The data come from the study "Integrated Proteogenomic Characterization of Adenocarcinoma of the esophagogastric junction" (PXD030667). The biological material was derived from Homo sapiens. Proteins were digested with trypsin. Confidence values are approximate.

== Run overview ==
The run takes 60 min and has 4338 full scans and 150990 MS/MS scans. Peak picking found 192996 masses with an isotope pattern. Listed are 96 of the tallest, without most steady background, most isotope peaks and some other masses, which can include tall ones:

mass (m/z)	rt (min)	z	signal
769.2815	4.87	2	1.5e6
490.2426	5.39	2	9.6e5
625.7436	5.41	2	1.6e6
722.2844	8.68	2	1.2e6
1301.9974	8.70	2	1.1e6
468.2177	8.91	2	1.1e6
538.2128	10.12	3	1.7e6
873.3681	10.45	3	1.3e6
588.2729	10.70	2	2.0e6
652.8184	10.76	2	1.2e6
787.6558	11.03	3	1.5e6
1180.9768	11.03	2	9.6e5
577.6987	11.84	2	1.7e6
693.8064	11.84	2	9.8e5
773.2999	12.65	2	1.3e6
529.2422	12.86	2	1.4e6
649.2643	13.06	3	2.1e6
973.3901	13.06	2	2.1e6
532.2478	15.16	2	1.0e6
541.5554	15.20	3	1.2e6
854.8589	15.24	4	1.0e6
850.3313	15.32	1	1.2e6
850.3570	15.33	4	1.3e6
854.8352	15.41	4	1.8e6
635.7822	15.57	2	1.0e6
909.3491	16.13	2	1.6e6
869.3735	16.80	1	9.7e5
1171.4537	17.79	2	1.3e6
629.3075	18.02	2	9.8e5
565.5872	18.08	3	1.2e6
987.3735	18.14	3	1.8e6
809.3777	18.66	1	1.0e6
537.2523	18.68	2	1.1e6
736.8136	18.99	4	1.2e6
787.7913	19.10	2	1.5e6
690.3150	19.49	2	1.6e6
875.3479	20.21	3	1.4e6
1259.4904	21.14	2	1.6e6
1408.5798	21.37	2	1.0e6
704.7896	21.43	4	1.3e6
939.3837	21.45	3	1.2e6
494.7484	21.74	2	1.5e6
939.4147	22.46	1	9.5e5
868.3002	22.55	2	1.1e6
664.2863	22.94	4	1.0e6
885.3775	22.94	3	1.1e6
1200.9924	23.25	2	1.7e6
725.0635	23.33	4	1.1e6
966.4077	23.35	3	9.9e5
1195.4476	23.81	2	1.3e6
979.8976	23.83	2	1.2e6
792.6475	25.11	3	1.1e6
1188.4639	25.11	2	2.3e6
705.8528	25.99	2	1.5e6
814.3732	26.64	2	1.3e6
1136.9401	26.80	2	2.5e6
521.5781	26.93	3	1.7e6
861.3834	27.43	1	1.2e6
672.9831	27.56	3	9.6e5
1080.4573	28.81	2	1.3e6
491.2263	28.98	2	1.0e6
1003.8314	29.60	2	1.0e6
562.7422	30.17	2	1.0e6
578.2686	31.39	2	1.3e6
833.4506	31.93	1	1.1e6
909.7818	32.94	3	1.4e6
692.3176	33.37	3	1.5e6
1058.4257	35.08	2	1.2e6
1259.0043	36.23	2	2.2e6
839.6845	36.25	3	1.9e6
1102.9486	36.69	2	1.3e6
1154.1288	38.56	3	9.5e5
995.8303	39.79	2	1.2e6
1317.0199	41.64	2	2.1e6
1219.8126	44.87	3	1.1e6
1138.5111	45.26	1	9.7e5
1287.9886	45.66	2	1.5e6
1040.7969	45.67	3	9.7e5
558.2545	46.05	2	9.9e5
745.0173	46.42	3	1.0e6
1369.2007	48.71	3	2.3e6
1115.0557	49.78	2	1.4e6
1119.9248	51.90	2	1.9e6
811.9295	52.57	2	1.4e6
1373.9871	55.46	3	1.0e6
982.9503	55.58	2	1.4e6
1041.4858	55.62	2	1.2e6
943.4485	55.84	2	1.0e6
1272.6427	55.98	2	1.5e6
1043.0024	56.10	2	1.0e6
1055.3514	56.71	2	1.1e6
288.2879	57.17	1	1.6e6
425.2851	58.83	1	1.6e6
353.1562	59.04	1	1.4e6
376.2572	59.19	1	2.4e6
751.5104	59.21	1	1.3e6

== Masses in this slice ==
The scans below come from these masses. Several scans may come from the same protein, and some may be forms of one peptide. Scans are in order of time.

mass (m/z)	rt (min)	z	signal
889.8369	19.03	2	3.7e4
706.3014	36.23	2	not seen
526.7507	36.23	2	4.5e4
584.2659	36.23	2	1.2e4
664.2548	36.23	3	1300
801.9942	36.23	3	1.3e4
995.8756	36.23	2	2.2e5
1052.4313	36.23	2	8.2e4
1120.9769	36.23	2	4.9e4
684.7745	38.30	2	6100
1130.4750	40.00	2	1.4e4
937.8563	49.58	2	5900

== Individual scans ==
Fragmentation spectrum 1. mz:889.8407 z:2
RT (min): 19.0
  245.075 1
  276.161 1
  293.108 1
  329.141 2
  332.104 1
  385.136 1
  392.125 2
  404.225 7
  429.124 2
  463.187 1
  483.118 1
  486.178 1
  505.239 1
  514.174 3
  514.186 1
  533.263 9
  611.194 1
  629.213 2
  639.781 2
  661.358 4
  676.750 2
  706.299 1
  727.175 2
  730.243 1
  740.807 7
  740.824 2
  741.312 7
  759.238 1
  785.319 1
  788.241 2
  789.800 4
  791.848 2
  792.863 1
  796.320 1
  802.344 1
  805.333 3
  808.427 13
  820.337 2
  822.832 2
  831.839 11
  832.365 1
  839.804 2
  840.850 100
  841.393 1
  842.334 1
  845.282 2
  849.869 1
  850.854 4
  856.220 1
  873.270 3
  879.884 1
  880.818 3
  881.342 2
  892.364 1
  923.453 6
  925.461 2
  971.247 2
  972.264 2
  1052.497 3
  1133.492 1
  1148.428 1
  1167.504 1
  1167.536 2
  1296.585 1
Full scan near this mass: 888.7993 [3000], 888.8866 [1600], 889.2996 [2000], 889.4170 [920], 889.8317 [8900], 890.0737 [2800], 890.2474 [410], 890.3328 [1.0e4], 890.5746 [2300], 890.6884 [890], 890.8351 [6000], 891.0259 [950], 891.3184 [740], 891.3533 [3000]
Peptide matches:
  AES(ph)DEDEDFKEQTR [0.99]
Protein: Septin-2 (SEPTIN2, Q15019)
What each peak is:
  245.075 1 (int DE)
  276.161 1 (y2)
  293.108 1 (?)
  329.141 2 (?)
  332.104 1 (?)
  385.136 1 (b4-H3PO4)
  392.125 2 (?)
  404.225 7 (y3)
  429.124 2 (?)
  463.187 1 (?)
  483.118 1 (b4)
  486.178 1 (?)
  505.239 1 (?)
  514.174 3 (b5-H3PO4)
  514.186 1 (?)
  533.263 9 (y4)
  611.194 1 (?)
  629.213 2 (b6-H3PO4)
  639.781 2 (y10-H2O 2+)
  661.358 4 (y5)
  676.750 2 (?)
  706.299 1 (y11 2+)
  727.175 2 (b6)
  730.243 1 (?)
  740.807 7 (y12-H3PO4 2+)
  740.824 2 (?)
  741.312 7 (y12-H3PO4 2+ isotope)
  759.238 1 (?)
  785.319 1 (?)
  788.241 2 (?)
  789.800 4 (y12 2+)
  791.848 2 (?)
  792.863 1 (?)
  796.320 1 (?)
  802.344 1 (?)
  805.333 3 (y13-H3PO4 2+)
  808.427 13 (y6)
  820.337 2 (?)
  822.832 2 (?)
  831.839 11 (?)
  832.365 1 (?)
  839.804 2 (?)
  840.850 100 (p-H3PO4 2+)
  841.393 1 (?)
  842.334 1 (?)
  845.282 2 (?)
  849.869 1 (?)
  850.854 4 (?)
  856.220 1 (b7)
  873.270 3 (b8-H3PO4)
  879.884 1 (?)
  880.818 3 (?)
  881.342 2 (?)
  892.364 1 (?)
  923.453 6 (y7)
  925.461 2 (?)
  971.247 2 (b8)
  972.264 2 (?)
  1052.497 3 (y8)
  1133.492 1 (?)
  1148.428 1 (b10-H3PO4)
  1167.504 1 (?)
  1167.536 2 (y9)
  1296.585 1 (y10)

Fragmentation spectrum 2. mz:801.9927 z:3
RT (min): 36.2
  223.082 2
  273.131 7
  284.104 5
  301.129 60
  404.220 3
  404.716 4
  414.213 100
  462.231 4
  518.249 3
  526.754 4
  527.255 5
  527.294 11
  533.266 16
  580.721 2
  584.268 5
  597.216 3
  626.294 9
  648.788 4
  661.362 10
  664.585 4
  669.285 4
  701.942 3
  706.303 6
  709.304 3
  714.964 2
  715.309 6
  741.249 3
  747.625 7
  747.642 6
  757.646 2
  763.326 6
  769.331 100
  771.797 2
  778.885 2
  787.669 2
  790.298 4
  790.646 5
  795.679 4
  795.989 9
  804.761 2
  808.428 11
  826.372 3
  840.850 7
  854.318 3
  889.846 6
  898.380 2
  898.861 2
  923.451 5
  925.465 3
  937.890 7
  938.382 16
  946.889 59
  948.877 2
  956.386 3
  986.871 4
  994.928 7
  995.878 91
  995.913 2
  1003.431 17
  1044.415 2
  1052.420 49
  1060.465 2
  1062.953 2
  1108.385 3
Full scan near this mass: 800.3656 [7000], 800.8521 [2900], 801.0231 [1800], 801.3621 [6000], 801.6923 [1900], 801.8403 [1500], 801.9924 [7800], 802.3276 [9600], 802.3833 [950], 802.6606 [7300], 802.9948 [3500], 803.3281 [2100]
Compared with scan 1, this peptide measures about 625.29 Da heavier. The peaks in common include that scan's y3, y4, y5, y6, y7 and y11 2+. Moved by the same mass: that scan's b4 to 1108.39 (b9 here).
Peptide matches:
  YHLPDAES(ph)DEDEDFKEQTR [0.99]
Protein: Septin-2 (SEPTIN2, Q15019)
What each peak is:
  223.082 2 (?)
  273.131 7 (a2)
  284.104 5 (?)
  301.129 60 (b2)
  404.220 3 (y3)
  404.716 4 (y6 2+)
  414.213 100 (b3)
  462.231 4 (y7 2+)
  518.249 3 (?)
  526.754 4 (y8 2+)
  527.255 5 (?)
  527.294 11 (?)
  533.266 16 (y4)
  580.721 2 (?)
  584.268 5 (y9 2+)
  597.216 3 (?)
  626.294 9 (b5)
  648.788 4 (y10 2+)
  661.362 10 (y5)
  664.585 4 (?)
  669.285 4 (?)
  701.942 3 (?)
  706.303 6 (y11 2+)
  709.304 3 (?)
  714.964 2 (?)
  715.309 6 (?)
  741.249 3 (b12 2+)
  747.625 7 (?)
  747.642 6 (?)
  757.646 2 (?)
  763.326 6 (?)
  769.331 100 (p-H3PO4 3+)
  771.797 2 (?)
  778.885 2 (?)
  787.669 2 (?)
  790.298 4 (?)
  790.646 5 (?)
  795.679 4 (?)
  795.989 9 (p-H2O 3+)
  804.761 2 (?)
  808.428 11 (y6)
  826.372 3 (b7)
  840.850 7 (y14-H3PO4 2+)
  854.318 3 (y13 2+)
  889.846 6 (y14 2+)
  898.380 2 (?)
  898.861 2 (?)
  923.451 5 (y7)
  925.465 3 (?)
  937.890 7 (?)
  938.382 16 (?)
  946.889 59 (y16-H3PO4 2+)
  948.877 2 (?)
  956.386 3 (?)
  986.871 4 (y16-H2O 2+)
  994.928 7 (?)
  995.878 91 (y16 2+)
  995.913 2 (?)
  1003.431 17 (y17-H3PO4 2+)
  1044.415 2 (?)
  1052.420 49 (y17 2+)
  1060.465 2 (?)
  1062.953 2 (?)
  1108.385 3 (b9)

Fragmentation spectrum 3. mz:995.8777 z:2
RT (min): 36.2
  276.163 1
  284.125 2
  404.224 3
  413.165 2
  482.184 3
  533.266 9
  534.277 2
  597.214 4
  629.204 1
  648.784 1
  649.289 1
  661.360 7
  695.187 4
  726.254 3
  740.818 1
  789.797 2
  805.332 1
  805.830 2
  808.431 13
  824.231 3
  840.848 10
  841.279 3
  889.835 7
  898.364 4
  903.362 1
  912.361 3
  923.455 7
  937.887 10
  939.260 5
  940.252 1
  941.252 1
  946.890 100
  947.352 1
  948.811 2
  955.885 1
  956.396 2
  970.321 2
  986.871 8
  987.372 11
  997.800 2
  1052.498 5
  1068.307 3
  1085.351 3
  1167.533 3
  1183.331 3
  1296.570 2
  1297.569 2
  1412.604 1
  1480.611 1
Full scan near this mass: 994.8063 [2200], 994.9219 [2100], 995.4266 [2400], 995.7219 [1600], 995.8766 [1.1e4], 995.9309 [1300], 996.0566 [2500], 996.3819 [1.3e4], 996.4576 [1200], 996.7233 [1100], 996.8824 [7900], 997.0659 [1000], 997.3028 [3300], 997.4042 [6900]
Relative to scan 1, the neutral mass is about 212.07 Da heavier. Recurring here: that scan's y4, y5, y6, y7, y8, y9, y10 and y12 2+. Shifted by that mass: that scan's b4 to 695.19 (b6 here), b6 to 939.26 (b8 here), b7 to 1068.31 (b9 here), b8 to 1183.33 (b10 here).
Peptide matches:
  PDAES(ph)DEDEDFKEQTR [0.99]
Protein: Septin-2 (SEPTIN2, Q15019)
What each peak is:
  276.163 1 (y2)
  284.125 2 (b3)
  404.224 3 (y3)
  413.165 2 (b4)
  482.184 3 (b5-H3PO4)
  533.266 9 (y4)
  534.277 2 (?)
  597.214 4 (b6-H3PO4)
  629.204 1 (?)
  648.784 1 (y10 2+)
  649.289 1 (y10 2+ isotope)
  661.360 7 (y5)
  695.187 4 (b6)
  726.254 3 (b7-H3PO4)
  740.818 1 (y12-H3PO4 2+)
  789.797 2 (y12 2+)
  805.332 1 (y13-H3PO4 2+)
  805.830 2 (y13-H3PO4 2+ isotope)
  808.431 13 (y6)
  824.231 3 (b7)
  840.848 10 (y14-H3PO4 2+)
  841.279 3 (b8-H3PO4)
  889.835 7 (y14 2+)
  898.364 4 (y15-H3PO4 2+)
  903.362 1 (?)
  912.361 3 (?)
  923.455 7 (y7)
  937.887 10 (?)
  939.260 5 (b8)
  940.252 1 (?)
  941.252 1 (?)
  946.890 100 (p-H3PO4 2+)
  947.352 1 (y15 2+)
  948.811 2 (?)
  955.885 1 (?)
  956.396 2 (?)
  970.321 2 (b9-H3PO4)
  986.871 8 (p-H2O 2+)
  987.372 11 (p-NH3 2+)
  997.800 2 (?)
  1052.498 5 (y8)
  1068.307 3 (b9)
  1085.351 3 (b10-H3PO4)
  1167.533 3 (y9)
  1183.331 3 (b10)
  1296.570 2 (y10)
  1297.569 2 (y10 isotope)
  1412.604 1 (?)
  1480.611 1 (y12-H3PO4)

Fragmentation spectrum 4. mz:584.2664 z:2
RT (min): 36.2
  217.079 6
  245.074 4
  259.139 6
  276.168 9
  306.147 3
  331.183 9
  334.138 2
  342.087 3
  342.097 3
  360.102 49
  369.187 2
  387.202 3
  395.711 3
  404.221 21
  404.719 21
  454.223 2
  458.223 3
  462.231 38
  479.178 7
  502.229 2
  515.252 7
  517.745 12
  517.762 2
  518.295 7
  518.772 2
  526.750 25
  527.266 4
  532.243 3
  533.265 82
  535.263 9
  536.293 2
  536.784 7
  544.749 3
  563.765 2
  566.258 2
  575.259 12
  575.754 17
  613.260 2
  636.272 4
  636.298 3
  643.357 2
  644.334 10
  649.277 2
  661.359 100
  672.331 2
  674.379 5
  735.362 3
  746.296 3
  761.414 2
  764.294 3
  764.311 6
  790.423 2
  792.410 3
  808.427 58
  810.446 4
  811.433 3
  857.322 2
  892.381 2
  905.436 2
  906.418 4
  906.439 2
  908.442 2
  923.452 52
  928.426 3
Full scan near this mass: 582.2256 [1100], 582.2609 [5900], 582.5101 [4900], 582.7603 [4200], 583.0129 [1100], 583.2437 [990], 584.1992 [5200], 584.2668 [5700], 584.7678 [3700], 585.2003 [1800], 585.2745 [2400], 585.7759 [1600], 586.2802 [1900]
Against scan 1, this peptide measures about 611.15 Da lighter. Recurring here: scan 1's y2, y3, y4, y5, y6 and y7. Shifted by that mass: that scan's b7 to 245.07 (b2 here), b8 to 360.10 (b3 here).
Peptide matches:
  DEDFKEQTR [0.99]
Protein: Septin-2 (SEPTIN2, Q15019)
What each peak is:
  217.079 6 (a2)
  245.074 4 (b2)
  259.139 6 (y2-NH3)
  276.168 9 (y2)
  306.147 3 (?)
  331.183 9 (y5 2+)
  334.138 2 (?)
  342.087 3 (b3-H2O)
  342.097 3 (?)
  360.102 49 (b3)
  369.187 2 (?)
  387.202 3 (y3-NH3)
  395.711 3 (y6-H2O 2+)
  404.221 21 (y3)
  404.719 21 (y6 2+)
  454.223 2 (?)
  458.223 3 (?)
  462.231 38 (y7 2+)
  479.178 7 (?)
  502.229 2 (?)
  515.252 7 (y4-H2O)
  517.745 12 (y8-H2O 2+)
  517.762 2 (?)
  518.295 7 (?)
  518.772 2 (?)
  526.750 25 (y8 2+)
  527.266 4 (?)
  532.243 3 (?)
  533.265 82 (y4)
  535.263 9 (?)
  536.293 2 (?)
  536.784 7 (?)
  544.749 3 (?)
  563.765 2 (?)
  566.258 2 (?)
  575.259 12 (p-H2O 2+)
  575.754 17 (p-NH3 2+)
  613.260 2 (?)
  636.272 4 (?)
  636.298 3 (?)
  643.357 2 (y5-H2O)
  644.334 10 (y5-NH3)
  649.277 2 (?)
  661.359 100 (y5)
  672.331 2 (?)
  674.379 5 (?)
  735.362 3 (?)
  746.296 3 (b6-H2O)
  761.414 2 (?)
  764.294 3 (?)
  764.311 6 (b6)
  790.423 2 (y6-H2O)
  792.410 3 (?)
  808.427 58 (y6)
  810.446 4 (?)
  811.433 3 (?)
  857.322 2 (?)
  892.381 2 (?)
  905.436 2 (y7-H2O)
  906.418 4 (y7-NH3)
  906.439 2 (y7-H2O isotope)
  908.442 2 (?)
  923.452 52 (y7)
  928.426 3 (?)

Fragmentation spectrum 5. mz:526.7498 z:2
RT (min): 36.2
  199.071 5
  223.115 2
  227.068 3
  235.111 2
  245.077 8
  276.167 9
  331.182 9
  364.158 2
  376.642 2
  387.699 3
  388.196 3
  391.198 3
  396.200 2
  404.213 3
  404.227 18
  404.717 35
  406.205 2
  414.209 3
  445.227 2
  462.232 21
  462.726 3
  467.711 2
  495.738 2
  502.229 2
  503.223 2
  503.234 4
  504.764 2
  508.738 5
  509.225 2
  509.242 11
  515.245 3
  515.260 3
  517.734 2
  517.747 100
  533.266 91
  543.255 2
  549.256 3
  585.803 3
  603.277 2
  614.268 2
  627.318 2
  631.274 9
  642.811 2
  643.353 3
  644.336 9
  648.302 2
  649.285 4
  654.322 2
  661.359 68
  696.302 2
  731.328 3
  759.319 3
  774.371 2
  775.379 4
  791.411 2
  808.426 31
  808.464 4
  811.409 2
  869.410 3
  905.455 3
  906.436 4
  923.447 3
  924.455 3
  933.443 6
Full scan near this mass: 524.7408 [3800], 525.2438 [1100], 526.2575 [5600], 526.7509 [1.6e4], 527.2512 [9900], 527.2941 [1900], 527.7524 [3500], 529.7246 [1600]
Relative to scan 4, the neutral mass is about 115.03 Da lighter. The two peak together, so the shorter may have broken off the longer in the ion source. The peaks in common include that scan's y3, y4, y5, y5 2+, y6, y6 2+, y7 and y7 2+. Moved by the same mass: that scan's b6 to 649.29 (b5 here).
Peptide matches:
  EDFKEQTR [0.99]
Protein: Septin-2 (SEPTIN2, Q15019)
What each peak is:
  199.071 5 (?)
  223.115 2 (?)
  227.068 3 (b2-H2O)
  235.111 2 (?)
  245.077 8 (b2)
  276.167 9 (y2)
  331.182 9 (y5 2+)
  364.158 2 (?)
  376.642 2 (?)
  387.699 3 (?)
  388.196 3 (?)
  391.198 3 (int DFK)
  396.200 2 (y6-NH3 2+)
  404.213 3 (?)
  404.227 18 (y3)
  404.717 35 (y6 2+)
  406.205 2 (?)
  414.209 3 (?)
  445.227 2 (?)
  462.232 21 (y7 2+)
  462.726 3 (?)
  467.711 2 (?)
  495.738 2 (?)
  502.229 2 (b4-H2O)
  503.223 2 (?)
  503.234 4 (?)
  504.764 2 (?)
  508.738 5 (?)
  509.225 2 (?)
  509.242 11 (?)
  515.245 3 (?)
  515.260 3 (y4-H2O)
  517.734 2 (?)
  517.747 100 (p-H2O 2+)
  533.266 91 (y4)
  543.255 2 (?)
  549.256 3 (?)
  585.803 3 (?)
  603.277 2 (?)
  614.268 2 (?)
  627.318 2 (?)
  631.274 9 (b5-H2O)
  642.811 2 (?)
  643.353 3 (y5-H2O)
  644.336 9 (y5-NH3)
  648.302 2 (?)
  649.285 4 (b5)
  654.322 2 (?)
  661.359 68 (y5)
  696.302 2 (?)
  731.328 3 (?)
  759.319 3 (b6-H2O)
  774.371 2 (?)
  775.379 4 (?)
  791.411 2 (y6-NH3)
  808.426 31 (y6)
  808.464 4 (?)
  811.409 2 (?)
  869.410 3 (?)
  905.455 3 (y7-H2O)
  906.436 4 (y7-NH3)
  923.447 3 (y7)
  924.455 3 (?)
  933.443 6 (?)

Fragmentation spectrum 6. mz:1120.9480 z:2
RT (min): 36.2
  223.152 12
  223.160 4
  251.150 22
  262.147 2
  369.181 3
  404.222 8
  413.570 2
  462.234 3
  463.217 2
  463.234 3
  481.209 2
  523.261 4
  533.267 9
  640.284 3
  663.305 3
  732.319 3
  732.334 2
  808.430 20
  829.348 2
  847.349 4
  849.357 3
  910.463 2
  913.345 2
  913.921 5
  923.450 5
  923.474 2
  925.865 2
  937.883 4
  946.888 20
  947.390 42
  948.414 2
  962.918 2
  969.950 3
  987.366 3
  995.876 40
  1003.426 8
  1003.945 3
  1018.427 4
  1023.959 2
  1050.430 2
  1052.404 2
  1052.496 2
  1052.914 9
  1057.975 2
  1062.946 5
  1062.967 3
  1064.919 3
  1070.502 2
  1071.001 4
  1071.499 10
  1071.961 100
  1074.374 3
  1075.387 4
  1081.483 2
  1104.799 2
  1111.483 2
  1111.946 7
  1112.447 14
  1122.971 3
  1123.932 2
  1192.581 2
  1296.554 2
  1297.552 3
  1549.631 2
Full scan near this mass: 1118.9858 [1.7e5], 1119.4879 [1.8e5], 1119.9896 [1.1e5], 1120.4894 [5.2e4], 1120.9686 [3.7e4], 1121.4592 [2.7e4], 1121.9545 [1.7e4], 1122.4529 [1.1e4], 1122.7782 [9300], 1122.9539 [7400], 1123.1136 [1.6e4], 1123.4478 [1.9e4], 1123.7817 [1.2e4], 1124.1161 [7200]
Relative to scan 2, this peptide measures about 163.07 Da lighter. Shared peaks include scan 2's y3, y4, y6, y7, y16 2+ and y17 2+. Moved by the same mass: scan 2's b7 to 663.31 (b6 here).
Peptide matches:
  HLPDAES(ph)DEDEDFKEQTR [0.99]
Protein: Septin-2 (SEPTIN2, Q15019)
What each peak is:
  223.152 12 (a2)
  223.160 4 (?)
  251.150 22 (b2)
  262.147 2 (?)
  369.181 3 (?)
  404.222 8 (y3)
  413.570 2 (?)
  462.234 3 (?)
  463.217 2 (?)
  463.234 3 (b4)
  481.209 2 (?)
  523.261 4 (?)
  533.267 9 (y4)
  640.284 3 (y10-NH3 2+)
  663.305 3 (b6)
  732.319 3 (?)
  732.334 2 (b7-H3PO4)
  808.430 20 (y6)
  829.348 2 (?)
  847.349 4 (b8-H3PO4)
  849.357 3 (?)
  910.463 2 (?)
  913.345 2 (?)
  913.921 5 (?)
  923.450 5 (y7)
  923.474 2 (?)
  925.865 2 (?)
  937.883 4 (?)
  946.888 20 (y16-H3PO4 2+)
  947.390 42 (y16-H3PO4 2+ isotope)
  948.414 2 (?)
  962.918 2 (?)
  969.950 3 (?)
  987.366 3 (y16-NH3 2+)
  995.876 40 (y16 2+)
  1003.426 8 (y17-H3PO4 2+)
  1003.945 3 (?)
  1018.427 4 (?)
  1023.959 2 (?)
  1050.430 2 (?)
  1052.404 2 (y17 2+)
  1052.496 2 (y8)
  1052.914 9 (?)
  1057.975 2 (?)
  1062.946 5 (?)
  1062.967 3 (?)
  1064.919 3 (?)
  1070.502 2 (?)
  1071.001 4 (?)
  1071.499 10 (?)
  1071.961 100 (p-H3PO4 2+)
  1074.374 3 (b9)
  1075.387 4 (?)
  1081.483 2 (?)
  1104.799 2 (?)
  1111.483 2 (?)
  1111.946 7 (p-H2O 2+)
  1112.447 14 (p-NH3 2+)
  1122.971 3 (?)
  1123.932 2 (?)
  1192.581 2 (?)
  1296.554 2 (y10)
  1297.552 3 (y10 isotope)
  1549.631 2 (?)

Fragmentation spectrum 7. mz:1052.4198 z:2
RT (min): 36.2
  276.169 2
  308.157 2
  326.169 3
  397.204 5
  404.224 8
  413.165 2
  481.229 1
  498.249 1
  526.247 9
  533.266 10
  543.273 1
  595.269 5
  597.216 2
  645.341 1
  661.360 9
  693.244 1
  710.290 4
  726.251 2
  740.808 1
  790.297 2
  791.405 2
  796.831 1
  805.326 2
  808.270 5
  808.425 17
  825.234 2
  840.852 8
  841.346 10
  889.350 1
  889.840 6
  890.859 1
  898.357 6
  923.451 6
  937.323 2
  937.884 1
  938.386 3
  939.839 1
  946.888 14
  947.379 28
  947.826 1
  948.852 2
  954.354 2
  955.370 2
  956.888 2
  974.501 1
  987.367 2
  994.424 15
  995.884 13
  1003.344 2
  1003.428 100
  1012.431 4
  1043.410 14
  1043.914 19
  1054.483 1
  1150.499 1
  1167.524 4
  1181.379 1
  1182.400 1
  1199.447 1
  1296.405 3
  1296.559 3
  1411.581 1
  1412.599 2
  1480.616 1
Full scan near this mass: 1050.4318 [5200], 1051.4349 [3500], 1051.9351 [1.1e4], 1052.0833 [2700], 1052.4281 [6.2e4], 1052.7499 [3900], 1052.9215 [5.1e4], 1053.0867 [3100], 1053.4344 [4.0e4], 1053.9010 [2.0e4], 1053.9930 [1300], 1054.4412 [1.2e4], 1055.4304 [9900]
Compared with scan 3, this peptide measures about 113.08 Da heavier. The two peak together, so the shorter may have broken off the longer in the ion source. The peaks in common include scan 3's y3, y4, y5, y6, y7, y9, y10 and y14 2+. Moved by the same mass: that scan's b3 to 397.20 (b4 here), b4 to 526.25 (b5 here), b6 to 808.27 (b7 here), b7 to 937.32 (b8 here), b9 to 1181.38 (b10 here).
Peptide matches:
  LPDAES(ph)DEDEDFKEQTR [0.99]
Protein: Septin-2 (SEPTIN2, Q15019)
What each peak is:
  276.169 2 (y2)
  308.157 2 (b3-H2O)
  326.169 3 (b3)
  397.204 5 (b4)
  404.224 8 (y3)
  413.165 2 (int PDAE)
  481.229 1 (?)
  498.249 1 (a5)
  526.247 9 (b5)
  533.266 10 (y4)
  543.273 1 (?)
  595.269 5 (b6-H3PO4)
  597.216 2 (?)
  645.341 1 (?)
  661.360 9 (y5)
  693.244 1 (b6)
  710.290 4 (b7-H3PO4)
  726.251 2 (?)
  740.808 1 (y12-H3PO4 2+)
  790.297 2 (?)
  791.405 2 (y6-NH3)
  796.831 1 (?)
  805.326 2 (y13-H3PO4 2+)
  808.270 5 (b7)
  808.425 17 (y6)
  825.234 2 (?)
  840.852 8 (y14-H3PO4 2+)
  841.346 10 (y14-H3PO4 2+ isotope)
  889.350 1 (?)
  889.840 6 (y14 2+)
  890.859 1 (?)
  898.357 6 (y15-H3PO4 2+)
  923.451 6 (y7)
  937.323 2 (b8)
  937.884 1 (?)
  938.386 3 (?)
  939.839 1 (?)
  946.888 14 (y16-H3PO4 2+)
  947.379 28 (?)
  947.826 1 (?)
  948.852 2 (?)
  954.354 2 (b9-H3PO4)
  955.370 2 (?)
  956.888 2 (?)
  974.501 1 (?)
  987.367 2 (y16-NH3 2+)
  994.424 15 (?)
  995.884 13 (y16 2+)
  1003.344 2 (?)
  1003.428 100 (p-H3PO4 2+)
  1012.431 4 (?)
  1043.410 14 (p-H2O 2+)
  1043.914 19 (p-NH3 2+)
  1054.483 1 (?)
  1150.499 1 (y9-NH3)
  1167.524 4 (y9)
  1181.379 1 (b10)
  1182.400 1 (?)
  1199.447 1 (?)
  1296.405 3 (b11)
  1296.559 3 (y10)
  1411.581 1 (y11)
  1412.599 2 (?)
  1480.616 1 (y12-H3PO4)

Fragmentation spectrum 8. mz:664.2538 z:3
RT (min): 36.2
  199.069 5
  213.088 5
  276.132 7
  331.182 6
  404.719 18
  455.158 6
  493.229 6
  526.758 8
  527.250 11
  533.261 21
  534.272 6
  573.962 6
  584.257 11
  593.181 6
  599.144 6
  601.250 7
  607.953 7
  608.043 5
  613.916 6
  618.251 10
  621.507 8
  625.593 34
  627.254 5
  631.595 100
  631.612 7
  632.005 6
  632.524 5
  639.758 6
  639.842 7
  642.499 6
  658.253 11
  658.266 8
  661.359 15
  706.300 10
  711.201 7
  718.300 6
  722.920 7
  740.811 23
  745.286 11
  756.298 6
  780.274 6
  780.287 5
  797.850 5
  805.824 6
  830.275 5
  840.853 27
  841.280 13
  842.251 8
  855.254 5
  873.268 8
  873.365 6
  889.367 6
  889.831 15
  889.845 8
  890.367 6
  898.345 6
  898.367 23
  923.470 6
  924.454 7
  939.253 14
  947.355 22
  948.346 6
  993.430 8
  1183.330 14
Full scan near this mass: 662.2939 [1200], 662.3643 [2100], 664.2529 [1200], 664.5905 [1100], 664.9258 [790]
The same neutral mass as scan 3, at another charge and at about the same time. Shared peaks include scan 3's b8, b10, y4, y5, y7, y14 2+ and y15 2+.
Peptide matches:
  PDAES(ph)DEDEDFKEQTR [0.99]
Protein: Septin-2 (SEPTIN2, Q15019)
What each peak is:
  199.069 5 (?)
  213.088 5 (b2)
  276.132 7 (?)
  331.182 6 (y5 2+)
  404.719 18 (y6 2+)
  455.158 6 (?)
  493.229 6 (?)
  526.758 8 (y8 2+)
  527.250 11 (?)
  533.261 21 (y4)
  534.272 6 (?)
  573.962 6 (?)
  584.257 11 (y9 2+)
  593.181 6 (?)
  599.144 6 (?)
  601.250 7 (?)
  607.953 7 (?)
  608.043 5 (?)
  613.916 6 (?)
  618.251 10 (?)
  621.507 8 (?)
  625.593 34 (?)
  627.254 5 (?)
  631.595 100 (p-H3PO4 3+)
  631.612 7 (?)
  632.005 6 (?)
  632.524 5 (?)
  639.758 6 (?)
  639.842 7 (?)
  642.499 6 (?)
  658.253 11 (p-H2O 3+)
  658.266 8 (?)
  661.359 15 (y5)
  706.300 10 (y11 2+)
  711.201 7 (?)
  718.300 6 (?)
  722.920 7 (?)
  740.811 23 (y12-H3PO4 2+)
  745.286 11 (b13-H3PO4 2+)
  756.298 6 (?)
  780.274 6 (?)
  780.287 5 (?)
  797.850 5 (?)
  805.824 6 (?)
  830.275 5 (?)
  840.853 27 (y14-H3PO4 2+)
  841.280 13 (b8-H3PO4)
  842.251 8 (?)
  855.254 5 (?)
  873.268 8 (?)
  873.365 6 (?)
  889.367 6 (?)
  889.831 15 (?)
  889.845 8 (y14 2+)
  890.367 6 (?)
  898.345 6 (?)
  898.367 23 (y15-H3PO4 2+)
  923.470 6 (y7)
  924.454 7 (?)
  939.253 14 (b8)
  947.355 22 (y15 2+)
  948.346 6 (?)
  993.430 8 (?)
  1183.330 14 (b10)

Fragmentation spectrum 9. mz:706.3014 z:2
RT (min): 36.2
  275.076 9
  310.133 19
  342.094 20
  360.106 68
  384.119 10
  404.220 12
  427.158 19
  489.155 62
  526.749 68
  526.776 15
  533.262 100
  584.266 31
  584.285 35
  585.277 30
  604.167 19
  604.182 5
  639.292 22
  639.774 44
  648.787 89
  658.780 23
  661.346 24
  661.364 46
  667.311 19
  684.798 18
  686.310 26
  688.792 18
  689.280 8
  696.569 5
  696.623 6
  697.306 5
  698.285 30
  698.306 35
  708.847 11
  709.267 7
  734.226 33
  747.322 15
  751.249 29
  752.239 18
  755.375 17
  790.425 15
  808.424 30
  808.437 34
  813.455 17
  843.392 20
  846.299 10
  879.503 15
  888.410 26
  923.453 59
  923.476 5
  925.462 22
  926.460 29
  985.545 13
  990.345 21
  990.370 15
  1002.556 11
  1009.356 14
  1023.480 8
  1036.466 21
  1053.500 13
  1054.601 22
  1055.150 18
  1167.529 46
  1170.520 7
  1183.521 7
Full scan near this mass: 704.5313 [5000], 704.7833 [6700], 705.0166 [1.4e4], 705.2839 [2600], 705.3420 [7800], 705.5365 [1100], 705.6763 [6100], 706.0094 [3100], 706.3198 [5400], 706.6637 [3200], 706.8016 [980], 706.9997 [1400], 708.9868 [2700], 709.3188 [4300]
Relative to scan 4, this peptide measures about 244.07 Da heavier. Recurring here: that scan's b3, y3, y4, y5, y6, y7 and y8 2+. Shifted by that mass, divided by the ion's charge: scan 4's b2 to 489.16 (b4 here), y7 2+ to 584.27 (y9 2+ here).
Peptide matches:
  DEDEDFKEQTR [0.99]
Protein: Septin-2 (SEPTIN2, Q15019)
What each peak is:
  275.076 9 (?)
  310.133 19 (?)
  342.094 20 (b3-H2O)
  360.106 68 (b3)
  384.119 10 (?)
  404.220 12 (y3)
  427.158 19 (?)
  489.155 62 (b4)
  526.749 68 (y8 2+)
  526.776 15 (?)
  533.262 100 (y4)
  584.266 31 (y9 2+)
  584.285 35 (?)
  585.277 30 (?)
  604.167 19 (b5)
  604.182 5 (?)
  639.292 22 (?)
  639.774 44 (y10-H2O 2+)
  648.787 89 (y10 2+)
  658.780 23 (?)
  661.346 24 (?)
  661.364 46 (y5)
  667.311 19 (?)
  684.798 18 (?)
  686.310 26 (?)
  688.792 18 (?)
  689.280 8 (?)
  696.569 5 (?)
  696.623 6 (?)
  697.306 5 (p-H2O 2+)
  698.285 30 (?)
  698.306 35 (?)
  708.847 11 (?)
  709.267 7 (?)
  734.226 33 (?)
  747.322 15 (?)
  751.249 29 (b6)
  752.239 18 (?)
  755.375 17 (?)
  790.425 15 (y6-H2O)
  808.424 30 (?)
  808.437 34 (y6)
  813.455 17 (?)
  843.392 20 (?)
  846.299 10 (?)
  879.503 15 (?)
  888.410 26 (?)
  923.453 59 (y7)
  923.476 5 (?)
  925.462 22 (?)
  926.460 29 (?)
  985.545 13 (?)
  990.345 21 (?)
  990.370 15 (b8-H2O)
  1002.556 11 (?)
  1009.356 14 (?)
  1023.480 8 (?)
  1036.466 21 (?)
  1053.500 13 (?)
  1054.601 22 (?)
  1055.150 18 (?)
  1167.529 46 (y9)
  1170.520 7 (?)
  1183.521 7 (?)

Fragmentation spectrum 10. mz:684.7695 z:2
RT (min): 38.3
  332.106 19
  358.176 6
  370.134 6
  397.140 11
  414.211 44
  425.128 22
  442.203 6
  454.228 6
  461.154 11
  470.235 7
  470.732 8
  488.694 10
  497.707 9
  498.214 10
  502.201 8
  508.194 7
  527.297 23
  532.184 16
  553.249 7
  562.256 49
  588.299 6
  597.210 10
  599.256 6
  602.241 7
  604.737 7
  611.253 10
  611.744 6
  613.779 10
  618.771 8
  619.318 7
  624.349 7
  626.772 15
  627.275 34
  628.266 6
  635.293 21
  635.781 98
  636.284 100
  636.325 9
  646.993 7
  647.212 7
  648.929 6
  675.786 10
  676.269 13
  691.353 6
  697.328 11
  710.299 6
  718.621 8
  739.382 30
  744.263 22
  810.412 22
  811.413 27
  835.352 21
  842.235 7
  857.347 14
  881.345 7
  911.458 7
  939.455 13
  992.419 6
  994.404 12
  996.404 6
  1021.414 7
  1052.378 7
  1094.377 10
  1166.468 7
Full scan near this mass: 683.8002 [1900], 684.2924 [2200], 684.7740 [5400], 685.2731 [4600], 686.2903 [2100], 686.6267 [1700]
Peptide matches:
  IYHLPDAES(ph)DE [0.99]
Protein: Septin-2 (SEPTIN2, Q15019)
What each peak is:
  332.106 19 (y3-H3PO4)
  358.176 6 (?)
  370.134 6 (?)
  397.140 11 (?)
  414.211 44 (b3)
  425.128 22 (?)
  442.203 6 (?)
  454.228 6 (?)
  461.154 11 (y4-H3PO4)
  470.235 7 (b8 2+)
  470.732 8 (?)
  488.694 10 (?)
  497.707 9 (y9-H3PO4 2+)
  498.214 10 (?)
  502.201 8 (?)
  508.194 7 (?)
  527.297 23 (b4)
  532.184 16 (y5-H3PO4)
  553.249 7 (?)
  562.256 49 (b10-H3PO4 2+)
  588.299 6 (?)
  597.210 10 (?)
  599.256 6 (?)
  602.241 7 (b10-H2O 2+)
  604.737 7 (?)
  611.253 10 (b10 2+)
  611.744 6 (?)
  613.779 10 (?)
  618.771 8 (?)
  619.318 7 (?)
  624.349 7 (b5)
  626.772 15 (?)
  627.275 34 (?)
  628.266 6 (?)
  635.293 21 (?)
  635.781 98 (p-H3PO4 2+)
  636.284 100 (p-H3PO4 2+ isotope)
  636.325 9 (?)
  646.993 7 (?)
  647.212 7 (y6-H3PO4)
  648.929 6 (?)
  675.786 10 (?)
  676.269 13 (p-NH3 2+)
  691.353 6 (?)
  697.328 11 (?)
  710.299 6 (?)
  718.621 8 (?)
  739.382 30 (b6)
  744.263 22 (y7-H3PO4)
  810.412 22 (b7)
  811.413 27 (?)
  835.352 21 (?)
  842.235 7 (y7)
  857.347 14 (y8-H3PO4)
  881.345 7 (?)
  911.458 7 (a8)
  939.455 13 (b8)
  992.419 6 (?)
  994.404 12 (y9-H3PO4)
  996.404 6 (?)
  1021.414 7 (?)
  1052.378 7 (?)
  1094.377 10 (?)
  1166.468 7 (?)

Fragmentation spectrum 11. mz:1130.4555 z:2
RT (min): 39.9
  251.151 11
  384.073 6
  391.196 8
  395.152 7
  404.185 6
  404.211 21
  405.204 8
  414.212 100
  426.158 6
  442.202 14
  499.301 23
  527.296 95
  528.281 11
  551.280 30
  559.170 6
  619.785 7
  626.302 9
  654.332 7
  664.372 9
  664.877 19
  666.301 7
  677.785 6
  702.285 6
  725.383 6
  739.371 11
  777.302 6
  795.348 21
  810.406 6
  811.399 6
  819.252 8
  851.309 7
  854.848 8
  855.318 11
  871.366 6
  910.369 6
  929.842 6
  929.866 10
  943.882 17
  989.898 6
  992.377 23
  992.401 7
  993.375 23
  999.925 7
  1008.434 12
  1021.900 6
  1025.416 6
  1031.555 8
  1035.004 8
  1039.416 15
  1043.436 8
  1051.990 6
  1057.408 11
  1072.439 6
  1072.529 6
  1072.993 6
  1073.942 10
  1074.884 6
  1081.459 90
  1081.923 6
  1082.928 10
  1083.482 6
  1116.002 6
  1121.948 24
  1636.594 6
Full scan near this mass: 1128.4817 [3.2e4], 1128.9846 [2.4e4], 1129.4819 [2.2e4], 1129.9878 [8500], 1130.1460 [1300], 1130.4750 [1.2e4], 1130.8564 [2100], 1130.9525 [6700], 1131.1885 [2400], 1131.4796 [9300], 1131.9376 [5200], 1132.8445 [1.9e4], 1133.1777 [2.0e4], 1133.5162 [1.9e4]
Against scan 10, the neutral mass is about 891.37 Da heavier. Shared peaks include that scan's b3, b4, b6 and b7.
Peptide matches:
  IYHLPDAES(ph)DEDEDFKEQ [0.99]
Protein: Septin-2 (SEPTIN2, Q15019)
What each peak is:
  251.151 11 (int HL)
  384.073 6 (?)
  391.196 8 (int DFK)
  395.152 7 (?)
  404.185 6 (?)
  404.211 21 (y3)
  405.204 8 (?)
  414.212 100 (b3)
  426.158 6 (?)
  442.202 14 (?)
  499.301 23 (a4)
  527.296 95 (b4)
  528.281 11 (?)
  551.280 30 (y4)
  559.170 6 (?)
  619.785 7 (?)
  626.302 9 (?)
  654.332 7 (?)
  664.372 9 (?)
  664.877 19 (?)
  666.301 7 (y5)
  677.785 6 (?)
  702.285 6 (?)
  725.383 6 (?)
  739.371 11 (b6)
  777.302 6 (?)
  795.348 21 (y6)
  810.406 6 (b7)
  811.399 6 (?)
  819.252 8 (?)
  851.309 7 (?)
  854.848 8 (?)
  855.318 11 (b14 2+)
  871.366 6 (?)
  910.369 6 (y7)
  929.842 6 (?)
  929.866 10 (?)
  943.882 17 (?)
  989.898 6 (?)
  992.377 23 (y16 2+)
  992.401 7 (?)
  993.375 23 (?)
  999.925 7 (?)
  1008.434 12 (b17-H3PO4 2+)
  1021.900 6 (?)
  1025.416 6 (?)
  1031.555 8 (?)
  1035.004 8 (?)
  1039.416 15 (y8)
  1043.436 8 (?)
  1051.990 6 (?)
  1057.408 11 (b17 2+)
  1072.439 6 (?)
  1072.529 6 (?)
  1072.993 6 (?)
  1073.942 10 (?)
  1074.884 6 (?)
  1081.459 90 (p-H3PO4 2+)
  1081.923 6 (?)
  1082.928 10 (?)
  1083.482 6 (?)
  1116.002 6 (?)
  1121.948 24 (p-NH3 2+)
  1636.594 6 (?)

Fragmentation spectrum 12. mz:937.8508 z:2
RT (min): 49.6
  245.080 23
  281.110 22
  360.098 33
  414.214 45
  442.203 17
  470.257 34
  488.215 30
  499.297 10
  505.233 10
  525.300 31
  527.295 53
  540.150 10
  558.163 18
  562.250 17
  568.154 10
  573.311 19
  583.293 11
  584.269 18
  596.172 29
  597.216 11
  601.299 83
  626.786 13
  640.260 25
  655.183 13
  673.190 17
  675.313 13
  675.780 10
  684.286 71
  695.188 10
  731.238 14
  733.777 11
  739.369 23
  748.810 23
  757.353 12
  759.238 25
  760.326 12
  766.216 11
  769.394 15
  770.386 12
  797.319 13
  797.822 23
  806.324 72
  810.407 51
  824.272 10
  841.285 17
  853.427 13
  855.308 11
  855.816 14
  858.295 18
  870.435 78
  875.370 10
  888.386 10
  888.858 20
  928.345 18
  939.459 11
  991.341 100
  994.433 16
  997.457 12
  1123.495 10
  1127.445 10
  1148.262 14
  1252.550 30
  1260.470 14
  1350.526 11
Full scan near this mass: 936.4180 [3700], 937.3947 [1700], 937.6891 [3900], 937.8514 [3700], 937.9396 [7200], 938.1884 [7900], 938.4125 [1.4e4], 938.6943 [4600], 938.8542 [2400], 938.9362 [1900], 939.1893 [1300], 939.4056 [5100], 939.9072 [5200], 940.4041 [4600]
Relative to scan 11, the neutral mass is about 385.21 Da lighter. The peaks in common include that scan's b3, b4, b6, b7 and b14 2+.
Peptide matches:
  IYHLPDAES(ph)DEDEDF [0.99]
Protein: Septin-2 (SEPTIN2, Q15019)
What each peak is:
  245.080 23 (?)
  281.110 22 (y2)
  360.098 33 (int DED)
  414.214 45 (b3)
  442.203 17 (?)
  470.257 34 (?)
  488.215 30 (?)
  499.297 10 (a4)
  505.233 10 (?)
  525.300 31 (?)
  527.295 53 (b4)
  540.150 10 (?)
  558.163 18 (?)
  562.250 17 (b10-H3PO4 2+)
  568.154 10 (?)
  573.311 19 (?)
  583.293 11 (?)
  584.269 18 (?)
  596.172 29 (?)
  597.216 11 (?)
  601.299 83 (?)
  626.786 13 (b11-H3PO4 2+)
  640.260 25 (?)
  655.183 13 (?)
  673.190 17 (?)
  675.313 13 (?)
  675.780 10 (?)
  684.286 71 (b12-H3PO4 2+)
  695.188 10 (int PDAES(ph)D)
  731.238 14 (?)
  733.777 11 (?)
  739.369 23 (b6)
  748.810 23 (b13-H3PO4 2+)
  757.353 12 (?)
  759.238 25 (?)
  760.326 12 (?)
  766.216 11 (?)
  769.394 15 (?)
  770.386 12 (?)
  797.319 13 (?)
  797.822 23 (?)
  806.324 72 (b14-H3PO4 2+)
  810.407 51 (b7)
  824.272 10 (?)
  841.285 17 (?)
  853.427 13 (?)
  855.308 11 (b14 2+)
  855.816 14 (b14 2+ isotope)
  858.295 18 (?)
  870.435 78 (?)
  875.370 10 (?)
  888.386 10 (?)
  888.858 20 (p-H3PO4 2+)
  928.345 18 (?)
  939.459 11 (b8)
  991.341 100 (?)
  994.433 16 (?)
  997.457 12 (?)
  1123.495 10 (b10-H3PO4)
  1127.445 10 (?)
  1148.262 14 (?)
  1252.550 30 (b11-H3PO4)
  1260.470 14 (?)
  1350.526 11 (b11)

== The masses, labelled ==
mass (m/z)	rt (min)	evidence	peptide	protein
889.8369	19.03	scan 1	AES(ph)DEDEDFKEQTR	SEPTIN2
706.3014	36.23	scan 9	DEDEDFKEQTR	SEPTIN2
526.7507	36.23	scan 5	EDFKEQTR	SEPTIN2
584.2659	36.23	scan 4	DEDFKEQTR	SEPTIN2
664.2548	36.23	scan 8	PDAES(ph)DEDEDFKEQTR	SEPTIN2
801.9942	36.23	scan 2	YHLPDAES(ph)DEDEDFKEQTR	SEPTIN2
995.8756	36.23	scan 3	PDAES(ph)DEDEDFKEQTR	SEPTIN2
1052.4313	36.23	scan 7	LPDAES(ph)DEDEDFKEQTR	SEPTIN2
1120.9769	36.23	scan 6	HLPDAES(ph)DEDEDFKEQTR	SEPTIN2
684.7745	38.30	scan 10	IYHLPDAES(ph)DE	SEPTIN2
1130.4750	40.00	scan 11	IYHLPDAES(ph)DEDEDFKEQ	SEPTIN2
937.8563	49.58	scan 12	IYHLPDAES(ph)DEDEDF	SEPTIN2

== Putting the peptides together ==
- Scans 1, 2, 3, 4, 5, 6, 7, 8, 9, 10, 11 and 12: 11 peptides of Septin-2 (SEPTIN2, Q15019). These scans cover residues 210-229 of its 361 residues.